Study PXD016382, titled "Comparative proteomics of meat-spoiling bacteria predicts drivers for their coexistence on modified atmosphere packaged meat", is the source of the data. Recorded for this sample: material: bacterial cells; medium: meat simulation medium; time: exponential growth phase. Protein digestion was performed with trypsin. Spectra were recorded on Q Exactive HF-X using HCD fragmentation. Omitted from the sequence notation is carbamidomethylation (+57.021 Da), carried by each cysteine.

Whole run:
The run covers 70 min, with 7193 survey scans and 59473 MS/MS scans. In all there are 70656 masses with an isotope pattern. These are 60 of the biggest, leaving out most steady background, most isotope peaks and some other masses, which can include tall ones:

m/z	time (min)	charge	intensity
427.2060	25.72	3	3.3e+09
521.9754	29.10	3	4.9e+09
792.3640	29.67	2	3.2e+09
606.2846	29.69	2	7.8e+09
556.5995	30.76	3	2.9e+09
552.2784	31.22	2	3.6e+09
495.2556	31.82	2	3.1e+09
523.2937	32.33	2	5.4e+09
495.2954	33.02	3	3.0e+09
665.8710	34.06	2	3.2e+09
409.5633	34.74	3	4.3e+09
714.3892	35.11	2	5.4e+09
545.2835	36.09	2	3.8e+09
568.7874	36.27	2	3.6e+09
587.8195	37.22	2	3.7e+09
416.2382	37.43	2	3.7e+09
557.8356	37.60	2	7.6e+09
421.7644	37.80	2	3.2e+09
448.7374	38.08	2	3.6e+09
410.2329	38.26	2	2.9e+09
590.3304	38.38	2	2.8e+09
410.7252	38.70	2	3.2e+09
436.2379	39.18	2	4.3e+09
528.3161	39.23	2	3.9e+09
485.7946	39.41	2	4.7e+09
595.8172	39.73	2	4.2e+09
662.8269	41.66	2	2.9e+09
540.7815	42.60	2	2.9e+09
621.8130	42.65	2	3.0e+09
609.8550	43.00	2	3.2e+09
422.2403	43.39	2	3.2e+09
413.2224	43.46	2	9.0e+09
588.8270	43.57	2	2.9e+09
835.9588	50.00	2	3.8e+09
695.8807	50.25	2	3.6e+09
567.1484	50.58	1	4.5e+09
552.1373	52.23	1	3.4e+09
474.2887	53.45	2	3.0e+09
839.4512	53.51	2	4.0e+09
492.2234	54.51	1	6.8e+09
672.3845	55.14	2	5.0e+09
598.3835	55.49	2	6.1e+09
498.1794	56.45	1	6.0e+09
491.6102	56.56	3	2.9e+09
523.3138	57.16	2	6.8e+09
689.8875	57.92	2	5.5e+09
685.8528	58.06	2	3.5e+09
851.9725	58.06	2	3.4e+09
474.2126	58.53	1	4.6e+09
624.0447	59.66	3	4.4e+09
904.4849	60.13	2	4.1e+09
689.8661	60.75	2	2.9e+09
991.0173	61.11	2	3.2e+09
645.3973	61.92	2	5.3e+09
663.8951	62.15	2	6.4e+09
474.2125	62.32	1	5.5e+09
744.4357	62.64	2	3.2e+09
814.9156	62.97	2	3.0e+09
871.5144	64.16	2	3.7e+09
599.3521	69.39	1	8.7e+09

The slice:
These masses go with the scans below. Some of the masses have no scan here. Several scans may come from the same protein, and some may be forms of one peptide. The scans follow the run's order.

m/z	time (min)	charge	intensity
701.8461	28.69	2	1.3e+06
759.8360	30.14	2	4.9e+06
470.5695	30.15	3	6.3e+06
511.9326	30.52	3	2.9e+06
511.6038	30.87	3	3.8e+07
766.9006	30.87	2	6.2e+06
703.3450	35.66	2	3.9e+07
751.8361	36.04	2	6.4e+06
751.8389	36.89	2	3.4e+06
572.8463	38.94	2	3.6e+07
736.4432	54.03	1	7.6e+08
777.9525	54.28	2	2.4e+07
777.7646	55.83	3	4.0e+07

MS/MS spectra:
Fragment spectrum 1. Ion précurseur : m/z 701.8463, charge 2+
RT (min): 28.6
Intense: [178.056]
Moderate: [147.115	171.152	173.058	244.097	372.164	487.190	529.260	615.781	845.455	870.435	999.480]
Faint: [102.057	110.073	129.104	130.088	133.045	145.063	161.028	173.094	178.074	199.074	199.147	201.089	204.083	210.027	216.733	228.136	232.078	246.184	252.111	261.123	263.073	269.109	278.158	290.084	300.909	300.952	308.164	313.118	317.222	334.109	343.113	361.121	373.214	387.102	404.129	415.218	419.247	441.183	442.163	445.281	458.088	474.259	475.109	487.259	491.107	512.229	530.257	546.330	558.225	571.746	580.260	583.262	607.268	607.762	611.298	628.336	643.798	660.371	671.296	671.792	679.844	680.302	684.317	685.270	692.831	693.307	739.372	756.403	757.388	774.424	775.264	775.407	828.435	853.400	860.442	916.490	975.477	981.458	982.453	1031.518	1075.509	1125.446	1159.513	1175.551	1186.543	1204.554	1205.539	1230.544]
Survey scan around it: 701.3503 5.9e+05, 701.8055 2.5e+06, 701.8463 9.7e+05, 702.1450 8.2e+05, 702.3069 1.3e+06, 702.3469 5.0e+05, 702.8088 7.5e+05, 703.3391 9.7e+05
Fragment ions: y1 = 147.115, y2 = 246.184, y3 = 317.222, y5 = 445.281, y6 = 546.330, y7 = 660.371, y8 = 774.424, y9 = 845.455, y10 = 916.490, y11 = 1031.518, b3 = 372.164, b4 = 487.190, b5 = 558.225, y1-H2O = 129.104, y1-NH3 = 130.088, y8-H2O = 756.403, y8-NH3 = 757.388, y9-NH3 = 828.435, b3-CH4SO = 308.164, precursor-H2O++ = 692.831, imm E = 102.057
Proposed peptide: (pyro)-EIM(ox)DAANNTGAAVK
Estimated probability: 0.75

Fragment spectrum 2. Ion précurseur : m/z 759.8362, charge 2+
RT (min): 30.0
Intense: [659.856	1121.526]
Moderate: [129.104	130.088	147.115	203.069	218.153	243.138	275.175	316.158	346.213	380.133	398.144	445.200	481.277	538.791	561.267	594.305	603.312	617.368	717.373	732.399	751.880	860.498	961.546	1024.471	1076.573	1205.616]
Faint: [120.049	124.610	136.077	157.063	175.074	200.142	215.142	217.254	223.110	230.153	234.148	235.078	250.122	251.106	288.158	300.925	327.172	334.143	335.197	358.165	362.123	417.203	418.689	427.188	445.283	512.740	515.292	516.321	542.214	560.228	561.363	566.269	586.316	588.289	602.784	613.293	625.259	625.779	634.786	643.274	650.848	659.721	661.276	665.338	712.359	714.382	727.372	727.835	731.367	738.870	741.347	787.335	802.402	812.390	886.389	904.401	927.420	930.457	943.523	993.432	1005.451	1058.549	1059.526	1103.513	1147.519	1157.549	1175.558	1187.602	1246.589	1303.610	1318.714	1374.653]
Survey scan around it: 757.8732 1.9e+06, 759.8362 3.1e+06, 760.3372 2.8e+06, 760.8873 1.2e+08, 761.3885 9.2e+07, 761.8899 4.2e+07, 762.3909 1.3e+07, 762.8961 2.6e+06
Fragment ions: y1 = 147.115, y2 = 234.148, y3 = 335.197, y5 = 613.293, y6 = 741.347, y7 = 812.390, y8 = 927.420, y9 = 1024.471, y9++ = 512.740, y10 = 1121.526, y10++ = 561.267, y11++ = 634.786, b2 = 251.106, b3 = 398.144, y1-H2O = 129.104, y1-NH3 = 130.088, y10-H2O = 1103.513, y11-CH4SO++ = 602.784, y11-H2O++ = 625.779, b3-CH4SO = 334.143, b3-H2O = 380.133, b9-CH4SO = 1005.451, a2 = 223.110, precursor-CH4SO++ = 727.835, imm Y = 136.077
Proposed peptide: YSM(ox)PPDAQYDTSK
Estimated probability: 0.99

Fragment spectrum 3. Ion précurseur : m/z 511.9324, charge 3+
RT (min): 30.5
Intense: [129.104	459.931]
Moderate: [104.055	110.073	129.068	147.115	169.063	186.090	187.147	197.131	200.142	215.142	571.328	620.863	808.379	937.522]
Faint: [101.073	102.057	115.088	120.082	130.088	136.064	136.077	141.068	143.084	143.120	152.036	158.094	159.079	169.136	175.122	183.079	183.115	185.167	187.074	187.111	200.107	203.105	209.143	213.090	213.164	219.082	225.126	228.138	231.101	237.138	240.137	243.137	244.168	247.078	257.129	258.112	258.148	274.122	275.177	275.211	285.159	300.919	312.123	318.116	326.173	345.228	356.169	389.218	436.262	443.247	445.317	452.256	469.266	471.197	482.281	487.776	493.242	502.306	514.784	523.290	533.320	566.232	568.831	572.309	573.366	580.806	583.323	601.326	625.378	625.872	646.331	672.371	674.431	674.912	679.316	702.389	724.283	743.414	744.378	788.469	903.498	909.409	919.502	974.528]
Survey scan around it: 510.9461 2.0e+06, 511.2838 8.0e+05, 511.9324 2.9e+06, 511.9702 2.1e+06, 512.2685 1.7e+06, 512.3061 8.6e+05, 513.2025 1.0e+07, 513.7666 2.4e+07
Fragment ions: y1 = 147.115, y2 = 275.211, y4 = 445.317, y6 = 573.366, y7 = 674.431, y8 = 788.469, y9 = 903.498, y9++ = 452.256, y10 = 974.528, y10++ = 487.776, y11++ = 523.290, y12++ = 580.806, y13++ = 646.331, b2 = 243.137, y1-H2O = 129.104, y1-NH3 = 130.088, y9-H2O++ = 443.247, y11-NH3++ = 514.784, b2-H2O = 225.126, b3-H2O = 356.169, b4-H2O = 471.197, a1 = 102.057, a2 = 215.142, internal GAA = 200.107, internal DAA = 258.112, internal MDA = 318.116, imm M = 104.055
Proposed peptide: EIMDAAN(deam)NTGAAVKK
Estimated probability: 0.90
Other possibilities: EIMDAANN(deam)TGAAVKK - 0.10
The doubt is over which residue is modified.

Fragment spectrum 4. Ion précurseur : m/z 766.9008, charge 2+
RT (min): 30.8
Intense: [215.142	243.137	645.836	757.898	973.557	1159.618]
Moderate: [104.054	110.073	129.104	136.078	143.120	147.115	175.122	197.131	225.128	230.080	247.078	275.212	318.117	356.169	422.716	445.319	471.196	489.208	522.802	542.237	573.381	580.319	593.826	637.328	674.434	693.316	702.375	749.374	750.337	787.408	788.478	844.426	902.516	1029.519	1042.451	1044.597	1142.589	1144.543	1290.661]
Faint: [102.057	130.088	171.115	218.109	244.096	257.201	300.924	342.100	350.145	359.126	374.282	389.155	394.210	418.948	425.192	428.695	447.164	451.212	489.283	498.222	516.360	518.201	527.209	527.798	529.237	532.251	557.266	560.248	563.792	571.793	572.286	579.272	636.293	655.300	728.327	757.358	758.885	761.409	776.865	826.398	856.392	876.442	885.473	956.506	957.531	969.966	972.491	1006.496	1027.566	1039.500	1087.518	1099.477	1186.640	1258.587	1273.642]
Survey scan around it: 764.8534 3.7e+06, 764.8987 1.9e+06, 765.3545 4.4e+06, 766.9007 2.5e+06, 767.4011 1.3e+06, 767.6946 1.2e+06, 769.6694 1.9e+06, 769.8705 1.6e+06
Compared with scan 3, the neutral mass is about 0.99 Da lighter. Shared peaks include that scan's b2, y1, y2, y4, y7 and y8. Shifted by that mass, divided by the ion's charge: that scan's y9 to 902.516, y10 to 973.557, y11++ to 522.802, y12++ to 580.319, y13++ to 645.836.
Fragment ions: y1 = 147.115, y2 = 275.212, y3 = 374.282, y4 = 445.319, y5 = 516.360, y6 = 573.381, y7 = 674.434, y8 = 788.478, y9 = 902.516, y10 = 973.557, y11 = 1044.597, y11++ = 522.802, y12 = 1159.618, y12++ = 580.319, y13 = 1290.661, y13++ = 645.836, y14++ = 702.375, b2 = 243.137, b4 = 489.208, b5 = 560.248, b13 = 1258.587, y1-H2O = 129.104, y1-NH3 = 130.088, y2-H2O = 257.201, y11-NH3 = 1027.566, y12-NH3 = 1142.589, y12-NH3++ = 571.793, y13-NH3 = 1273.642, y13-NH3++ = 637.328, b2-H2O = 225.128, b3-H2O = 356.169, b4-H2O = 471.196, b5-H2O = 542.237, a1 = 102.057, a2 = 215.142, a5 = 532.251, precursor-H2O++ = 757.898, internal AV-CO = 143.120, internal AV = 171.115, internal MD = 247.078, internal MDA = 318.117, internal MDAA = 389.155, imm M = 104.054
Proposed peptide: EIMDAANNTGAAVKK
Estimated probability: 0.99

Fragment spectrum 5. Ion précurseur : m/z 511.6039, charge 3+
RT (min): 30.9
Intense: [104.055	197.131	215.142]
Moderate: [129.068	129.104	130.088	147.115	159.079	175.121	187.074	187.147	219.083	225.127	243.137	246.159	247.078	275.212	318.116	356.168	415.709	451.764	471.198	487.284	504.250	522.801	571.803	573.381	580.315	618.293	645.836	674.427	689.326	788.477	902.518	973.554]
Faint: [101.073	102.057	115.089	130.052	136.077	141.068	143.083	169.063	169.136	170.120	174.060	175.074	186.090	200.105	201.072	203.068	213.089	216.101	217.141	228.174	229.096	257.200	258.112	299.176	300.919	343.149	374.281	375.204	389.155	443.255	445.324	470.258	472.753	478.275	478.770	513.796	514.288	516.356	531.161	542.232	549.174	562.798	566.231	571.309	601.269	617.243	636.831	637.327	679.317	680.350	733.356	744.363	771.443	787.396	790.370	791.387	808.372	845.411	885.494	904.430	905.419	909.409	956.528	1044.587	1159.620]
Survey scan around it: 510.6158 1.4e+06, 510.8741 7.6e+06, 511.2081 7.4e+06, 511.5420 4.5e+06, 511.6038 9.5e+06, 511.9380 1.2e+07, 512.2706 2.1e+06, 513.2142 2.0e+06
Same neutral mass as scan 4, in a different charge state and at about the same time. Recurring here: scan 4's y8, y9, y10, y11, y11++, y12, y12++ and y13++.
Fragment ions: y1 = 147.115, y2 = 275.212, y3 = 374.281, y4 = 445.324, y5 = 516.356, y6 = 573.381, y7 = 674.427, y8 = 788.477, y9 = 902.518, y9++ = 451.764, y10 = 973.554, y10++ = 487.284, y11 = 1044.587, y11++ = 522.801, y12 = 1159.620, y12++ = 580.315, y13++ = 645.836, b2 = 243.137, y1-H2O = 129.104, y1-NH3 = 130.088, y2-H2O = 257.200, y8-NH3 = 771.443, y9-NH3 = 885.494, y10-NH3 = 956.528, y10-H2O++ = 478.275, y10-NH3++ = 478.770, y11-H2O++ = 513.796, y11-NH3++ = 514.288, y12-H2O++ = 571.309, y12-NH3++ = 571.803, y13-H2O++ = 636.831, y13-NH3++ = 637.327, b2-H2O = 225.127, b3-H2O = 356.168, b4-H2O = 471.198, b5-H2O = 542.232, a1 = 102.057, a2 = 215.142, internal GA-CO = 101.073, internal AA-CO = 115.089, internal GA = 129.068, internal TG-H2O = 141.068, internal AA = 143.083, internal TG = 159.079, internal AN = 186.090, internal DA = 187.074, internal GAA = 200.105, internal NT = 216.101, internal MD-CO = 219.083, internal VK = 228.174, internal NN = 229.096, internal MD = 247.078, internal DAA = 258.112, internal GAAV = 299.176, internal MDA = 318.116, internal MDAA = 389.155, imm M = 104.055
Proposed peptide: EIMDAANNTGAAVKK
Estimated probability: 0.99

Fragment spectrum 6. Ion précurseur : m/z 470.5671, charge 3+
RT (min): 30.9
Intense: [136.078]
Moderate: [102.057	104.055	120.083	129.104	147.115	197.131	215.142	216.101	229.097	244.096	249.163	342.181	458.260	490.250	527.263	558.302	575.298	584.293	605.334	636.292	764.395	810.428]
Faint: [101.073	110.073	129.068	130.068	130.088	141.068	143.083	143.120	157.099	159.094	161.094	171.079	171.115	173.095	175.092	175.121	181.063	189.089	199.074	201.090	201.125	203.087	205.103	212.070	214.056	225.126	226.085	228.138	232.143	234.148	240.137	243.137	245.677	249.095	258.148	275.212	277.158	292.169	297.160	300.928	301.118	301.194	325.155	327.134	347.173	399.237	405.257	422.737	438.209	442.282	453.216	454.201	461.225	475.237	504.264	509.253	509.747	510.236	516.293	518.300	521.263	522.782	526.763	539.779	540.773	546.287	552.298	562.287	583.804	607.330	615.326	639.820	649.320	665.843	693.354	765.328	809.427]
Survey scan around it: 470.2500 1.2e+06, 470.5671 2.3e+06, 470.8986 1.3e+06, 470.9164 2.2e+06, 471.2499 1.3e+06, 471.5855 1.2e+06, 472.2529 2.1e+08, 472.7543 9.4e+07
Fragment ions: y1 = 175.121, y3 = 475.237, y4 = 546.287, y5 = 693.354, y5++ = 347.173, y6 = 764.395, y8++ = 504.264, y9++ = 539.779, y11++ = 639.820, b2 = 203.087, a2 = 175.092, imm E = 102.057, imm M = 104.055, imm H = 110.073, imm F = 120.083, imm Y = 136.078
Proposed peptide: MAEAN(deam)KAFAHYR
Estimated probability: 0.75

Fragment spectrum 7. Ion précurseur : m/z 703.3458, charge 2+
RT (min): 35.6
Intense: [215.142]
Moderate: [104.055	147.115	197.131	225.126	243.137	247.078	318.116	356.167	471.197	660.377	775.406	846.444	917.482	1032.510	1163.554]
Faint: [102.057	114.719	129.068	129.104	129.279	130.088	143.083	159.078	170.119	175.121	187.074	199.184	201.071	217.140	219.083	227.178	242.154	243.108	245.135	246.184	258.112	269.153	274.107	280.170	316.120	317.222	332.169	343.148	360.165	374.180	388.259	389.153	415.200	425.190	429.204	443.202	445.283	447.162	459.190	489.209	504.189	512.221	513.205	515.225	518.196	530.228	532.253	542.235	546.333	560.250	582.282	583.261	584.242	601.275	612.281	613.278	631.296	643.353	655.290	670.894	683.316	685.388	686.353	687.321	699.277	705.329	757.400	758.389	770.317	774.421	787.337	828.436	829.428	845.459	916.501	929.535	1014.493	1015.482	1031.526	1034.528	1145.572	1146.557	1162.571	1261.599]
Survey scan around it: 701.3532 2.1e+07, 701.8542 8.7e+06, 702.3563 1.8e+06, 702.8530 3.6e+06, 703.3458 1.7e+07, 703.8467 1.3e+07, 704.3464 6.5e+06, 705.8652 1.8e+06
Relative to scan 3, this peptide measures about 128.10 Da lighter. Recurring here: scan 3's b2 and y1. Shifted by that mass: scan 3's y4 to 317.222 (y3 here), y7 to 546.333 (y6 here), y8 to 660.377 (y7 here), y9 to 775.406 (y8 here), y10 to 846.444 (y9 here).
Fragment ions: y1 = 147.115, y2 = 246.184, y3 = 317.222, y4 = 388.259, y5 = 445.283, y6 = 546.333, y7 = 660.377, y8 = 775.406, y9 = 846.444, y10 = 917.482, y11 = 1032.510, y12 = 1163.554, y12++ = 582.282, b2 = 243.137, b3 = 374.180, b4 = 489.209, b5 = 560.250, y1-H2O = 129.104, y1-NH3 = 130.088, y7-NH3 = 643.353, y8-H2O = 757.400, y9-H2O = 828.436, y11-H2O = 1014.493, y11-NH3 = 1015.482, b2-H2O = 225.126, b3-H2O = 356.167, b4-H2O = 471.197, b5-H2O = 542.235, b6-H2O = 613.278, a1 = 102.057, a2 = 215.142, a5 = 532.253, internal GA = 129.068, internal AA = 143.083, internal TG = 159.078, internal DA = 187.074, internal IM-CO = 217.140, internal MD-CO = 219.083, internal AAV = 242.154, internal IM = 245.135, internal MD = 247.078, internal DAA = 258.112, internal MDA = 318.116, internal IMD = 360.165, internal MDAA = 389.153, imm M = 104.055
Proposed peptide: EIMDAAN(deam)NTGAAVK
Estimated probability: 0.98

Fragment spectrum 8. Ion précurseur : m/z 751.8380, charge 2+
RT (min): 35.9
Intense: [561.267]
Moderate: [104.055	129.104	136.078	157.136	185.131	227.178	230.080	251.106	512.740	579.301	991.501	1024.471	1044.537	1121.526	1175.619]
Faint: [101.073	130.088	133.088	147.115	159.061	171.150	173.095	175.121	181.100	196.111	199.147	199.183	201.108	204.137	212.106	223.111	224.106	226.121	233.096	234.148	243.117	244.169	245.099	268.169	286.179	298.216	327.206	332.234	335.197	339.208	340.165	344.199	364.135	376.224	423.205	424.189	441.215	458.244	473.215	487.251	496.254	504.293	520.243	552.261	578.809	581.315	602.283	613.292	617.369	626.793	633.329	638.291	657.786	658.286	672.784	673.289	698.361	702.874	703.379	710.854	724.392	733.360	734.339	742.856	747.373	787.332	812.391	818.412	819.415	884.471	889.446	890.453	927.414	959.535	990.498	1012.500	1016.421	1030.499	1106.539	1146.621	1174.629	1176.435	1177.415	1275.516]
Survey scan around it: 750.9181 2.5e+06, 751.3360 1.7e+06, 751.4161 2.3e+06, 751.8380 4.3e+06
Compared with scan 2, the neutral mass is about 16.00 Da lighter. Shared peaks include that scan's y3, y5, y7, y8, y9, y9++, y10 and y10++. Shifted by that mass, divided by the ion's charge: that scan's y11++ to 626.793.
Fragment ions: y1 = 147.115, y2 = 234.148, y3 = 335.197, y5 = 613.292, y7 = 812.391, y8 = 927.414, y9 = 1024.471, y9++ = 512.740, y10 = 1121.526, y10++ = 561.267, y11++ = 626.793, b2 = 251.106, y1-H2O = 129.104, y1-NH3 = 130.088, y10-H2O++ = 552.261, b2-H2O = 233.096, b3-H2O = 364.135, a2 = 223.111, imm Q = 101.073, imm M = 104.055, imm Y = 136.078
Proposed peptide: YSMPPDAQYDTSK
Estimated probability: 0.99

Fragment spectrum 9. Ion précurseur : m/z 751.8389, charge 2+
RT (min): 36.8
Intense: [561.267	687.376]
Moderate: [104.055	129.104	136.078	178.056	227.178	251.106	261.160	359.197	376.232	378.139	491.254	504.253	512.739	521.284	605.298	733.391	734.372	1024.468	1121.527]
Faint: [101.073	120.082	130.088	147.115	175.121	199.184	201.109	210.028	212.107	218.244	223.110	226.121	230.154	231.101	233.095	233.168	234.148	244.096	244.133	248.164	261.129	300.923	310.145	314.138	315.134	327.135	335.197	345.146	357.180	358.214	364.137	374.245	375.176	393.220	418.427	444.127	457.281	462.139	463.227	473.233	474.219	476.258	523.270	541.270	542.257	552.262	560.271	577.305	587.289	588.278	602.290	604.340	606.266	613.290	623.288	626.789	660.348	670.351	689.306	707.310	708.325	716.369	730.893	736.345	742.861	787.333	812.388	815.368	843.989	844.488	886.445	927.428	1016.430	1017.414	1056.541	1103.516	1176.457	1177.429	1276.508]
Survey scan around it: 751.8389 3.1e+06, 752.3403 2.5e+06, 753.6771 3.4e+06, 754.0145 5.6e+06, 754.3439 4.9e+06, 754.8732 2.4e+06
Same precursor as scan 8. Shared peaks include that scan's y3, y5, y7, y9, y9++, y10, y10++ and y11++.
Fragment ions: y1 = 147.115, y2 = 234.148, y3 = 335.197, y5 = 613.290, y7 = 812.388, y9 = 1024.468, y9++ = 512.739, y10 = 1121.527, y10++ = 561.267, y11++ = 626.789, b2 = 251.106, y1-H2O = 129.104, y1-NH3 = 130.088, y10-H2O = 1103.516, y10-H2O++ = 552.262, b2-H2O = 233.095, b3-H2O = 364.137, a2 = 223.110, internal PPD = 310.145, internal DAQ = 315.134, imm Q = 101.073, imm M = 104.055, imm Y = 136.078
Proposed peptide: YSMPPDAQYDTSK
Estimated probability: 0.99

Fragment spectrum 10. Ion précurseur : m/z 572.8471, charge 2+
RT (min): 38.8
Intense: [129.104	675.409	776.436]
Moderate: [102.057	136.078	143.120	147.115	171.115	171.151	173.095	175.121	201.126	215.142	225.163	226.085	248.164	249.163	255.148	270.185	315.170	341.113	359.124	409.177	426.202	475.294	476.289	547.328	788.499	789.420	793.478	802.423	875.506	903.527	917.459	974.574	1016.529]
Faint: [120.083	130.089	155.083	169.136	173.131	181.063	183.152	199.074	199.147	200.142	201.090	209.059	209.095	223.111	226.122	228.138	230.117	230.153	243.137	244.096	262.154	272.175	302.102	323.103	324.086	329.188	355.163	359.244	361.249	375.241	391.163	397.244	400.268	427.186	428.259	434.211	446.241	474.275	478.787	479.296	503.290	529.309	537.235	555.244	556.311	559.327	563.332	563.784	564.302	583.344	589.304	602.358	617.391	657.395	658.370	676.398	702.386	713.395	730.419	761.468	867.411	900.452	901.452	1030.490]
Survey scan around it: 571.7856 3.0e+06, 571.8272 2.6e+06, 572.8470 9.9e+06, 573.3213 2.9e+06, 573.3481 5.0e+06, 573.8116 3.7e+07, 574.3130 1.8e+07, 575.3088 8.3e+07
Fragment ions: y1 = 175.121, y2 = 262.154, y3 = 375.241, y4 = 476.289, y5 = 547.328, y7 = 776.436, y8 = 875.506, y9 = 974.574, b2 = 171.115, b3 = 270.185, y9-H2O++ = 478.787, a2 = 143.120, internal VTQ = 329.188, internal VVTQ = 428.259
Proposed peptide: GIVVTQATISR
Estimated probability: 0.99
Likely co-fragmented peptide: ENDITVNITK [z=2] - y1 = 147.115, b2 = 244.096, y2 = 248.164, b3 = 359.124, y3 = 361.249, y4 = 475.294, y6 = 675.409, y7 = 788.499, y8 = 903.527

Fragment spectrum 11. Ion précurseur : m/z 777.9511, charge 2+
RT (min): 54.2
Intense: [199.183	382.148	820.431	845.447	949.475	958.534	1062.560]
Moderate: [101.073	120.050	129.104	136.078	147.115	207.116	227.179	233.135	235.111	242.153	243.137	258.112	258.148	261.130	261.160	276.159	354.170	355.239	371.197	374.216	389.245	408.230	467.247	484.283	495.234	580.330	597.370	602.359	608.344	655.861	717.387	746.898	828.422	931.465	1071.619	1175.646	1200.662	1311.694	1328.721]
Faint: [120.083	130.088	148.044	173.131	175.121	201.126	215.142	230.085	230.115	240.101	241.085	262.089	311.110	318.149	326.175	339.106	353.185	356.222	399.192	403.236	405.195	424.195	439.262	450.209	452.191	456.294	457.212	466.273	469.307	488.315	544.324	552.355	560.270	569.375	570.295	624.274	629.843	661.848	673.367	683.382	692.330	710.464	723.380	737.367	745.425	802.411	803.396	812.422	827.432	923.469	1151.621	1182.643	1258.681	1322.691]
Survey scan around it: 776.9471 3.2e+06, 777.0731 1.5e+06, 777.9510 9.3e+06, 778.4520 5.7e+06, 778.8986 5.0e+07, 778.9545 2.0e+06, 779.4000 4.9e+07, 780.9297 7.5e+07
Fragment ions: y1 = 147.115, y2 = 276.159, y3 = 389.245, y4 = 488.315, y5 = 602.359, y6 = 717.387, y7 = 845.447, y8 = 958.534, y9 = 1071.619, y10 = 1200.662, y11 = 1328.721, b2 = 227.179, b3 = 355.239, b4 = 484.283, b5 = 597.370, y1-H2O = 129.104, y1-NH3 = 130.088, y2-H2O = 258.148, y7-H2O = 827.432, y7-NH3 = 828.422, y10-H2O = 1182.643, y11-NH3 = 1311.694, y11-H2O++ = 655.861, b4-H2O = 466.273, a2 = 199.183, a5 = 569.375, internal LQE-H2O = 353.185, internal ELI = 356.222, internal LQE = 371.197, internal QDNV = 457.212, imm Q = 101.073
Proposed peptide: LLQELIQDNVIEK
Estimated probability: 0.99
Likely co-fragmented peptide: AYM(ox)LIEPDLSFNK [z=2] - b2 = 235.111, y2 = 261.160, b3 = 382.148, y3 = 408.230, b4 = 495.234, y5 = 608.344, y6 = 723.380, b6 = 737.367, y7 = 820.431, y8 = 949.475, y9 = 1062.560, y10 = 1175.646, y11 = 1322.691

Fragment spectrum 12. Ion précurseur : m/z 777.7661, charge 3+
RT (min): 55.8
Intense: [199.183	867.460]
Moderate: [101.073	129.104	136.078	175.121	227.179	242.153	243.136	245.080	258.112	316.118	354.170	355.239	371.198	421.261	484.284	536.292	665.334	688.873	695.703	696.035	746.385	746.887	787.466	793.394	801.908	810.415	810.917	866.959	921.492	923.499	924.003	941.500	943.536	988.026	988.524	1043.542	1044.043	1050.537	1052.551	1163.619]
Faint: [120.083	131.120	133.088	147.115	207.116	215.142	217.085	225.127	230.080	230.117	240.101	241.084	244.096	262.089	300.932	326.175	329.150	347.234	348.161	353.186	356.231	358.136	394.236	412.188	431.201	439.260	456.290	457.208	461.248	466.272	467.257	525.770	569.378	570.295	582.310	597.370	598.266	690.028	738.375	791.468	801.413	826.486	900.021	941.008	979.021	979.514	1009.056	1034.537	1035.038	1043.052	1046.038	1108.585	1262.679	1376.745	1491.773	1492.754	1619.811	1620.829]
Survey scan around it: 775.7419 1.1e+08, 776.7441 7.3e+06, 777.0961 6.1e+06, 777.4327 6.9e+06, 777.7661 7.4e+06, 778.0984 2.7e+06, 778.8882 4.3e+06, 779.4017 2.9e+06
Fragment ions: y1 = 175.121, y3 = 421.261, y4 = 536.292, y5 = 665.334, y6 = 793.394, y7 = 921.492, y7++ = 461.248, y8 = 1050.537, y8++ = 525.770, y9 = 1163.619, y9++ = 582.310, y10 = 1262.679, y11 = 1376.745, y11++ = 688.873, y12 = 1491.773, y12++ = 746.385, y13 = 1619.811, y13++ = 810.415, y14++ = 866.959, y15++ = 923.499, y16++ = 988.026, y18++ = 1108.585, b2 = 227.179, b3 = 355.239, b4 = 484.284, b5 = 597.370, y13-H2O++ = 801.413, y13-NH3++ = 801.908, y16-H2O++ = 979.021, y16-NH3++ = 979.514, y17-H2O++ = 1043.052, y17-NH3++ = 1043.542, b4-H2O = 466.272, b4-NH3 = 467.257, a2 = 199.183, a4 = 456.290, internal EL-CO = 215.142, internal ED-CO = 217.085, internal EL-H2O = 225.127, internal DN = 230.080, internal QE-CO = 230.117, internal QE-H2O = 240.101, internal LQ = 242.153, internal EL = 243.136, internal QD = 244.096, internal ED = 245.080, internal QE = 258.112, internal DNV = 329.150, internal LQE-H2O = 353.186, internal LQE = 371.198, internal QDNV = 457.208, imm Q = 101.073, imm F = 120.083, y12++ iso1 = 746.887, y13++ iso1 = 810.917, y14++ iso1 = 867.460, y15++ iso1 = 924.003, y16++ iso1 = 988.524, y17-NH3++ iso1 = 1044.043
Proposed peptide: LLQELIQDNVIEKQEDFVR isolated at M+2
Estimated probability: 0.99

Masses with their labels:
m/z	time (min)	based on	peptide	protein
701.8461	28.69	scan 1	(pyro)-EIM(ox)DAANNTGAAVK (uncertain)	rpsG, if the peptide is right
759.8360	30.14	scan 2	YSM(ox)PPDAQYDTSK	argR
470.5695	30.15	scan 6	MAEAN(deam)KAFAHYR (uncertain)	rpsG, if the peptide is right
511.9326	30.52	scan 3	EIMDAAN(deam)NTGAAVKK (site uncertain)	rpsG
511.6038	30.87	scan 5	EIMDAANNTGAAVKK	rpsG
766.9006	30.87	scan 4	EIMDAANNTGAAVKK	rpsG
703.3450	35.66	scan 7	EIMDAAN(deam)NTGAAVK	rpsG
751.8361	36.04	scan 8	YSMPPDAQYDTSK	argR
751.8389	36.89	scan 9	YSMPPDAQYDTSK	argR
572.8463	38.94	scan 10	GIVVTQATISR	argR
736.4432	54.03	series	probably an ethoxylated polymer, in a series with steps of C2H4O	-
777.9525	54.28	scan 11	LLQELIQDNVIEK	argR
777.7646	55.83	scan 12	LLQELIQDNVIEKQEDFVR isolated at M+2	argR

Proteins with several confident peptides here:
- Scans 2, 8, 9, 10, 11 and 12: 4 peptides of Arginine repressor (argR, A0A2R8A272). These scans cover residues 9-27, 33-43 and 62-74 of its 149 residues.
- Scans 3, 4, 5 and 7: 2 peptides of Small ribosomal subunit protein uS7 (rpsG, A0A2R7ZTN1). These scans cover residues 123-137 of its 156 residues. Scans 1 and 6 may belong here too.